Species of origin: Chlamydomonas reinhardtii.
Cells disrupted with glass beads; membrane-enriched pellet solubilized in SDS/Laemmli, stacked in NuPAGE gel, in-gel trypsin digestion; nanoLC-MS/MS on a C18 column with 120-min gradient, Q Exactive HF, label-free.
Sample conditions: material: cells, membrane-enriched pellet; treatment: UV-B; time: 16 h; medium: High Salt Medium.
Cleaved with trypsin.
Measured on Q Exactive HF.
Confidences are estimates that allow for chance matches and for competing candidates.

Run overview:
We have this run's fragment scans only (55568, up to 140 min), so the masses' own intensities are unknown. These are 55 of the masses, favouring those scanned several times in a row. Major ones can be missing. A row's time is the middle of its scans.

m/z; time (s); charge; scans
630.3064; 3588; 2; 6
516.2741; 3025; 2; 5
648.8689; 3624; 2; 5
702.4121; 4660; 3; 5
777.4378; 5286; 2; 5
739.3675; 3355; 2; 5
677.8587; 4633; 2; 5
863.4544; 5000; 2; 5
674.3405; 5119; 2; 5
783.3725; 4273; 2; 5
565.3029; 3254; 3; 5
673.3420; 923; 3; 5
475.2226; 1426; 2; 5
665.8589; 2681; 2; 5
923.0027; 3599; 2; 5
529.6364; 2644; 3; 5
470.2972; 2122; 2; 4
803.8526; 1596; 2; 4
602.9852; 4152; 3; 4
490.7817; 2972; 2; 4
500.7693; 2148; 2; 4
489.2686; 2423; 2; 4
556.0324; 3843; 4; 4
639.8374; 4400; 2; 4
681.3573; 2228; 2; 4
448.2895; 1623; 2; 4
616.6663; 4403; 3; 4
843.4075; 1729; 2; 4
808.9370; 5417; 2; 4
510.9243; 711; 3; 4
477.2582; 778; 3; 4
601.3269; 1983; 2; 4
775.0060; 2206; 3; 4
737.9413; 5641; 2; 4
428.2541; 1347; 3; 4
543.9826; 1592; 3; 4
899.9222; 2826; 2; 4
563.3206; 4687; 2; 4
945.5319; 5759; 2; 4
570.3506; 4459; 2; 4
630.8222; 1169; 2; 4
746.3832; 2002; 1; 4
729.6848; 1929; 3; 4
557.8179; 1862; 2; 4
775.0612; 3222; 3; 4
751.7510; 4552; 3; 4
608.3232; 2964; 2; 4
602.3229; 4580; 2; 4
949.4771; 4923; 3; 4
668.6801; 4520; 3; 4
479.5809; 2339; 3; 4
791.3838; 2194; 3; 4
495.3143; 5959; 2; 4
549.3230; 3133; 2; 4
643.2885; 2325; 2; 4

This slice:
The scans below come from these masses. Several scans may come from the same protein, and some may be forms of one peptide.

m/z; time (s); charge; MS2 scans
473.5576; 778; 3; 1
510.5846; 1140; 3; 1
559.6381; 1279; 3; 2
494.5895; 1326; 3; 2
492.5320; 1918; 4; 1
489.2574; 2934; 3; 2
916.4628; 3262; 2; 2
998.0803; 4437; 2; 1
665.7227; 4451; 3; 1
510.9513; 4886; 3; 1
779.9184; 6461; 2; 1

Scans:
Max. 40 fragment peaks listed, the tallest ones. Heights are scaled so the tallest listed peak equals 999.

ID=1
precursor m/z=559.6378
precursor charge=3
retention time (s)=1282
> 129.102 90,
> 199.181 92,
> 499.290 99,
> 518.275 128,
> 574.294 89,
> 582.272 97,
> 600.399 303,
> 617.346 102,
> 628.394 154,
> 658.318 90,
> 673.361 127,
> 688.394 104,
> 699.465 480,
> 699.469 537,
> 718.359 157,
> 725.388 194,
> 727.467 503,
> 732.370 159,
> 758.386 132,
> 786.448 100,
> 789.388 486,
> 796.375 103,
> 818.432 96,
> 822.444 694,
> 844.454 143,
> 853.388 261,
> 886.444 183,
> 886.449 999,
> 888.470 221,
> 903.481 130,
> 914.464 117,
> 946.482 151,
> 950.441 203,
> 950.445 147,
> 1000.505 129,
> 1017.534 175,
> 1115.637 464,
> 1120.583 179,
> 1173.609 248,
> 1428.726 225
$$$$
Ions assigned:
582.272 y4
796.375 y6 +DV
853.388 y7 +G
950.445 y8 +P
628.394 b5
727.467 b6 +V
518.275 y4-CH4SO
617.346 y5-CH4SO
732.370 y6-CH4SO
886.449 y8-CH4SO
600.399 a5
699.469 a6
ID: FRKPVVPGDVLM[+15.9949]M[+15.9949]R, probability 0.90
Source protein: 3-hydroxyacyl-[acyl-carrier-protein] dehydratase (CHLRE_03g208050v5, A0A2K3DYV4)

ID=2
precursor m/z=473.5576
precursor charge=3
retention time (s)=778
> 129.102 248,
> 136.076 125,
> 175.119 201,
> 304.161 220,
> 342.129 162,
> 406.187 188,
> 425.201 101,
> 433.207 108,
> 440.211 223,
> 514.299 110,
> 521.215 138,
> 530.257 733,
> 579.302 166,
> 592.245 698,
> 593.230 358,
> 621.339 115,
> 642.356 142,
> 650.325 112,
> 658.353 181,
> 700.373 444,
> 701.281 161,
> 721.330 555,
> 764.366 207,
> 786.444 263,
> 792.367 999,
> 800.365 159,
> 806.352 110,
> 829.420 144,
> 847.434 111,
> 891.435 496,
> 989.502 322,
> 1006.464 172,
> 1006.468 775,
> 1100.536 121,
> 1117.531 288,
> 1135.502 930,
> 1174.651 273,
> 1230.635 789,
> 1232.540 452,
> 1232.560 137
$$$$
Ions assigned:
175.119 y1 +R
304.161 y2 +E
433.207 y3 +E
593.230 y4 +C[+57.0215]
721.330 y5 +K
792.367 y6 +A
891.435 y7 +V
1006.464 y8 +D
1135.502 y9 +E
1232.560 y10 +P
342.129 internal-PED
ID: VSPEDVAKC[+57.0215]EER, probability 0.99
Source protein: S1 motif domain-containing protein (CHLRE_12g490000v5, A0A2K3D261)

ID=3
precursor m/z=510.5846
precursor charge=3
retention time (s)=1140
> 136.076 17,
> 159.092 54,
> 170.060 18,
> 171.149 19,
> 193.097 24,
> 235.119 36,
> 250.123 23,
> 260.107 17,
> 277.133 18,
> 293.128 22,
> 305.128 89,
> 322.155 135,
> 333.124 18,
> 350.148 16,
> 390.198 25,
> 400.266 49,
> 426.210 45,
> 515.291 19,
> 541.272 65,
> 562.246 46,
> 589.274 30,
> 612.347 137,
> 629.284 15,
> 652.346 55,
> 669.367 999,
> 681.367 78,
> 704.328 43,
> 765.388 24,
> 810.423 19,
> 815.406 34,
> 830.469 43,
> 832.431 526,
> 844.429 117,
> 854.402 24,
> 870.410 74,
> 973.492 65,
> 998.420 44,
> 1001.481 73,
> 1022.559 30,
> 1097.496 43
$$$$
Ions assigned:
390.198 y4
562.246 y6 +GD
998.420 y9 +YC[+57.0215]I
1097.496 y10 +V
171.149 a2
136.076 immonium Y
ID: VVPHVYC[+57.0215]IGDAN[+0.9840]GK, probability 0.50
Source protein: Dihydrolipoyl dehydrogenase (CHLRE_01g016514v5, A0A2K3E5S1), if the peptide is right

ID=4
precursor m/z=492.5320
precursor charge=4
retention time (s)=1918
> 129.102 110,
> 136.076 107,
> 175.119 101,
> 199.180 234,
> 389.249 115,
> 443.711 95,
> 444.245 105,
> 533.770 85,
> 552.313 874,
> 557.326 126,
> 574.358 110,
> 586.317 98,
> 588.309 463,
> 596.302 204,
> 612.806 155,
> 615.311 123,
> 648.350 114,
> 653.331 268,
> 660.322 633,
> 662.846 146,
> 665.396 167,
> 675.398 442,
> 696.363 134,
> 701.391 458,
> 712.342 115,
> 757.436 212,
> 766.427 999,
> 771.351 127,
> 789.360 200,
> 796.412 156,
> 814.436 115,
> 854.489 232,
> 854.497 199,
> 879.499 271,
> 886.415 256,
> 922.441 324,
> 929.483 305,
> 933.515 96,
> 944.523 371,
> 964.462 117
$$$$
Ions assigned:
574.358 y6
675.398 y7 +T
814.436 y15 2+
129.102 y1-H2O
557.326 y6-NH3
766.427 b14-H2O 2+
199.180 a2
136.076 immonium Y
ID: LLINGRPIDYHTGVIASK, probability 0.60
Source protein: Dihydrolipoyl dehydrogenase (CHLRE_01g016514v5, A0A2K3E5S1), if the peptide is right

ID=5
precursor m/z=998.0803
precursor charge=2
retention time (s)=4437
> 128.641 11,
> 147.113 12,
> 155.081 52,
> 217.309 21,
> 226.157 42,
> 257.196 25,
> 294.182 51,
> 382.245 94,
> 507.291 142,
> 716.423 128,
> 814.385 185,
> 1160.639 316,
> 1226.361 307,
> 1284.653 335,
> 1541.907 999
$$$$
Ions assigned:
147.113 y1 +K
294.182 y2 +F
1160.639 y10
1541.907 y14
155.081 internal-PG
226.157 internal-KP
382.245 internal-PGVK
507.291 internal-PGVPGV
ID: VTPGVPGVKPVVIELTDFK, probability 0.60
Source protein: Dihydrolipoyl dehydrogenase (CHLRE_01g016514v5, A0A2K3E5S1), if the peptide is right

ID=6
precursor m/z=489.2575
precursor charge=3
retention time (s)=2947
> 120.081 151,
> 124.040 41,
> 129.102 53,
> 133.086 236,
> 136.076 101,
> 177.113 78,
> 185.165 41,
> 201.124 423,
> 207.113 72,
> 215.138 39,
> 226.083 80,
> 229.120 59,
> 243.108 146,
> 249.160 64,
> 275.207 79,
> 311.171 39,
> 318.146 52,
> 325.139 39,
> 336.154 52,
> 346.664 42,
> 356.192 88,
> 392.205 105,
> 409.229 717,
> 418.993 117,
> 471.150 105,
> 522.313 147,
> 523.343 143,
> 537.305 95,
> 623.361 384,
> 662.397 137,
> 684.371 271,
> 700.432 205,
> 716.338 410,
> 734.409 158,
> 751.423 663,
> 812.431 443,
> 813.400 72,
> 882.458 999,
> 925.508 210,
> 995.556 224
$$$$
Ions assigned:
409.229 y3 +PHR
522.313 y4 +L
623.361 y5 +T
751.423 y6 +Q
882.458 y7 +M
995.556 y8 +I
229.120 b2 +DI
392.205 y3-NH3
201.124 a2
215.138 internal-TL
243.108 internal-NQ
356.192 internal-INQ
ID: DINQIMQTLPHR, probability 0.99
Source protein: 3-hydroxyacyl-[acyl-carrier-protein] dehydratase (CHLRE_03g208050v5, A0A2K3DYV4)

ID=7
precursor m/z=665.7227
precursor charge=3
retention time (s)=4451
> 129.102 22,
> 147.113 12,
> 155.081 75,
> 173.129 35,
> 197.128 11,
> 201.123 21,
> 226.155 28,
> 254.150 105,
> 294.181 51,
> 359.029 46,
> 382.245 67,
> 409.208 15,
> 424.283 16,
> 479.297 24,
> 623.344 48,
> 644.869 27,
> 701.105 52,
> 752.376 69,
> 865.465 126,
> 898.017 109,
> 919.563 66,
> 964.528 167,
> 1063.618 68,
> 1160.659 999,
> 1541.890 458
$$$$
Ions assigned:
147.113 y1 +K
294.181 y2 +F
409.208 y3 +D
623.344 y5 +LT
752.376 y6 +E
865.465 y7 +I
964.528 y8 +V
1063.618 y9 +V
1160.659 y10 +P
644.869 y11 2+ +K
1541.890 y14 +PGV
898.017 y17 2+ +PGV
201.123 b2 +VT
129.102 y1-H2O
173.129 a2
155.081 internal-PG
197.128 internal-VP
226.155 internal-KP
254.150 internal-PGV
382.245 internal-PGVK
479.297 internal-PGVKP
ID: VTPGVPGVKPVVIELTDFK, probability 0.99
Source protein: Dihydrolipoyl dehydrogenase (CHLRE_01g016514v5, A0A2K3E5S1)

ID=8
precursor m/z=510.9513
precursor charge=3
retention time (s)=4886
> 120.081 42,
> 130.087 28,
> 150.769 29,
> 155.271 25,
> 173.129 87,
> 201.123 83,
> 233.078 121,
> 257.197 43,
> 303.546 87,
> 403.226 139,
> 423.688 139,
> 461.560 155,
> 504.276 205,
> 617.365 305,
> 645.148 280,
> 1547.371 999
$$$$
Ions assigned:
403.226 y4
504.276 y5 +T
617.365 y6 +L
201.123 b2 +SL
130.087 y1-NH3
173.129 a2
ID: SLESIGVDILTGQAK, probability 0.90
Source protein: Dihydrolipoyl dehydrogenase (CHLRE_01g016514v5, A0A2K3E5S1)

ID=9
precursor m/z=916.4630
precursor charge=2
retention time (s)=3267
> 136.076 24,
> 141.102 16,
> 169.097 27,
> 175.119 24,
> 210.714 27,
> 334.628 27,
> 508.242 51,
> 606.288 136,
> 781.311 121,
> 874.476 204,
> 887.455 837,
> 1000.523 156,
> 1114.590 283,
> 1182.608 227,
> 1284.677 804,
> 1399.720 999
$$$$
Ions assigned:
175.119 y1 +R
606.288 y6
887.455 y9 +PAI
1000.523 y10 +L
1114.590 y11 +N
1284.677 y13 +GL
1399.720 y14 +N[+0.9840]
169.097 b2 +AP
141.102 a2
136.076 immonium Y
ID: APYTN[+0.9840]GLNLPAIGSATDR, probability 0.90
Source protein: Dihydrolipoyl dehydrogenase (CHLRE_01g016514v5, A0A2K3E5S1)

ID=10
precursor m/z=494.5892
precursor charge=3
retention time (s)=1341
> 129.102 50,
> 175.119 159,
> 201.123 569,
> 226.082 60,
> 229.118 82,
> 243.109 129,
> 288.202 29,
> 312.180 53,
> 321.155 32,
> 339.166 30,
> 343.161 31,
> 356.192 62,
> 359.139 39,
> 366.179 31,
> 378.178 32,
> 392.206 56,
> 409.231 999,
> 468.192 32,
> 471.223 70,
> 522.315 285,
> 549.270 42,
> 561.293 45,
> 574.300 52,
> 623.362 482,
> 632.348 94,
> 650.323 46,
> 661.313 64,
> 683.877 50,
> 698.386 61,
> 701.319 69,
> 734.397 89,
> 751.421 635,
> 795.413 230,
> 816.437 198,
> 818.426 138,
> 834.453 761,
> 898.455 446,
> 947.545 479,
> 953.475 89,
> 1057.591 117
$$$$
Against scan 6, this peptide measures about 16.00 Da heavier. The peaks in common include that scan's b2, y3, y4, y5 and y6. Moved by the same mass: scan 6's y7 to 898.455.
Ions assigned:
175.119 y1 +R
312.180 y2 +H
409.231 y3 +P
522.315 y4 +L
623.362 y5 +T
751.421 y6 +Q
898.455 y7 +M[+15.9949]
229.118 b2 +DI
343.161 b3 +N
471.223 b4 +Q
392.206 y3-NH3
734.397 y6-NH3
834.453 y7-CH4SO
947.545 y8-CH4SO
561.293 y9-H2O 2+
201.123 a2
243.109 internal-NQ
356.192 internal-INQ
ID: DINQIM[+15.9949]QTLPHR, probability 0.99
Source protein: 3-hydroxyacyl-[acyl-carrier-protein] dehydratase (CHLRE_03g208050v5, A0A2K3DYV4)

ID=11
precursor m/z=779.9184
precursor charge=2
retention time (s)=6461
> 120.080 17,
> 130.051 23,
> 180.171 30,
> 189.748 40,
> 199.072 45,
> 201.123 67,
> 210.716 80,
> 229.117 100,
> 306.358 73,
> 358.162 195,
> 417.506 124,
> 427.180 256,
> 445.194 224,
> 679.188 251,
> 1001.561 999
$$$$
Ions assigned:
1001.561 y10
229.117 b2 +[+27.9949]-SL
358.162 b3 +E
445.194 b4 +S
427.180 b4-H2O
201.123 a2
ID: [+27.9949]-SLESIGVDILTGQAK, probability 0.40
Source protein: Dihydrolipoyl dehydrogenase (CHLRE_01g016514v5, A0A2K3E5S1), if the peptide is right

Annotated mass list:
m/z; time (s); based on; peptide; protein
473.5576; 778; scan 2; VSPEDVAKC[+57.0215]EER; S1 motif domain-containing protein (A0A2K3D261)
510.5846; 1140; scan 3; VVPHVYC[+57.0215]IGDAN[+0.9840]GK (only a guess); Dihydrolipoyl dehydrogenase (A0A2K3E5S1), if the peptide is right
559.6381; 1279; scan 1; FRKPVVPGDVLM[+15.9949]M[+15.9949]R; 3-hydroxyacyl-[acyl-carrier-protein] dehydratase (A0A2K3DYV4)
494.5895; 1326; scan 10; DINQIM[+15.9949]QTLPHR; 3-hydroxyacyl-[acyl-carrier-protein] dehydratase (A0A2K3DYV4)
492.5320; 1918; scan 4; LLINGRPIDYHTGVIASK (uncertain); Dihydrolipoyl dehydrogenase (A0A2K3E5S1), if the peptide is right
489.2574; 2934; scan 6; DINQIMQTLPHR; 3-hydroxyacyl-[acyl-carrier-protein] dehydratase (A0A2K3DYV4)
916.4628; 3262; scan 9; APYTN[+0.9840]GLNLPAIGSATDR; Dihydrolipoyl dehydrogenase (A0A2K3E5S1)
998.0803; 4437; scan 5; VTPGVPGVKPVVIELTDFK (uncertain); Dihydrolipoyl dehydrogenase (A0A2K3E5S1), if the peptide is right
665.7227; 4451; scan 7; VTPGVPGVKPVVIELTDFK; Dihydrolipoyl dehydrogenase (A0A2K3E5S1)
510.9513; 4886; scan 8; SLESIGVDILTGQAK; Dihydrolipoyl dehydrogenase (A0A2K3E5S1)
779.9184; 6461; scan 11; [+27.9949]-SLESIGVDILTGQAK (only a guess); Dihydrolipoyl dehydrogenase (A0A2K3E5S1), if the peptide is right

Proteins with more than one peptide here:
- Scans 1, 6 and 10: 2 peptides of 3-hydroxyacyl-[acyl-carrier-protein] dehydratase (CHLRE_03g208050v5, A0A2K3DYV4). These scans cover residues 56-67 and 147-160 of its 198 residues.
- Scans 7, 8 and 9: 3 peptides of Dihydrolipoyl dehydrogenase (CHLRE_01g016514v5, A0A2K3E5S1). These scans cover residues 184-198, 326-344 and 364-381 of its 585 residues. Scans 3, 4, 5 and 11 may belong here too.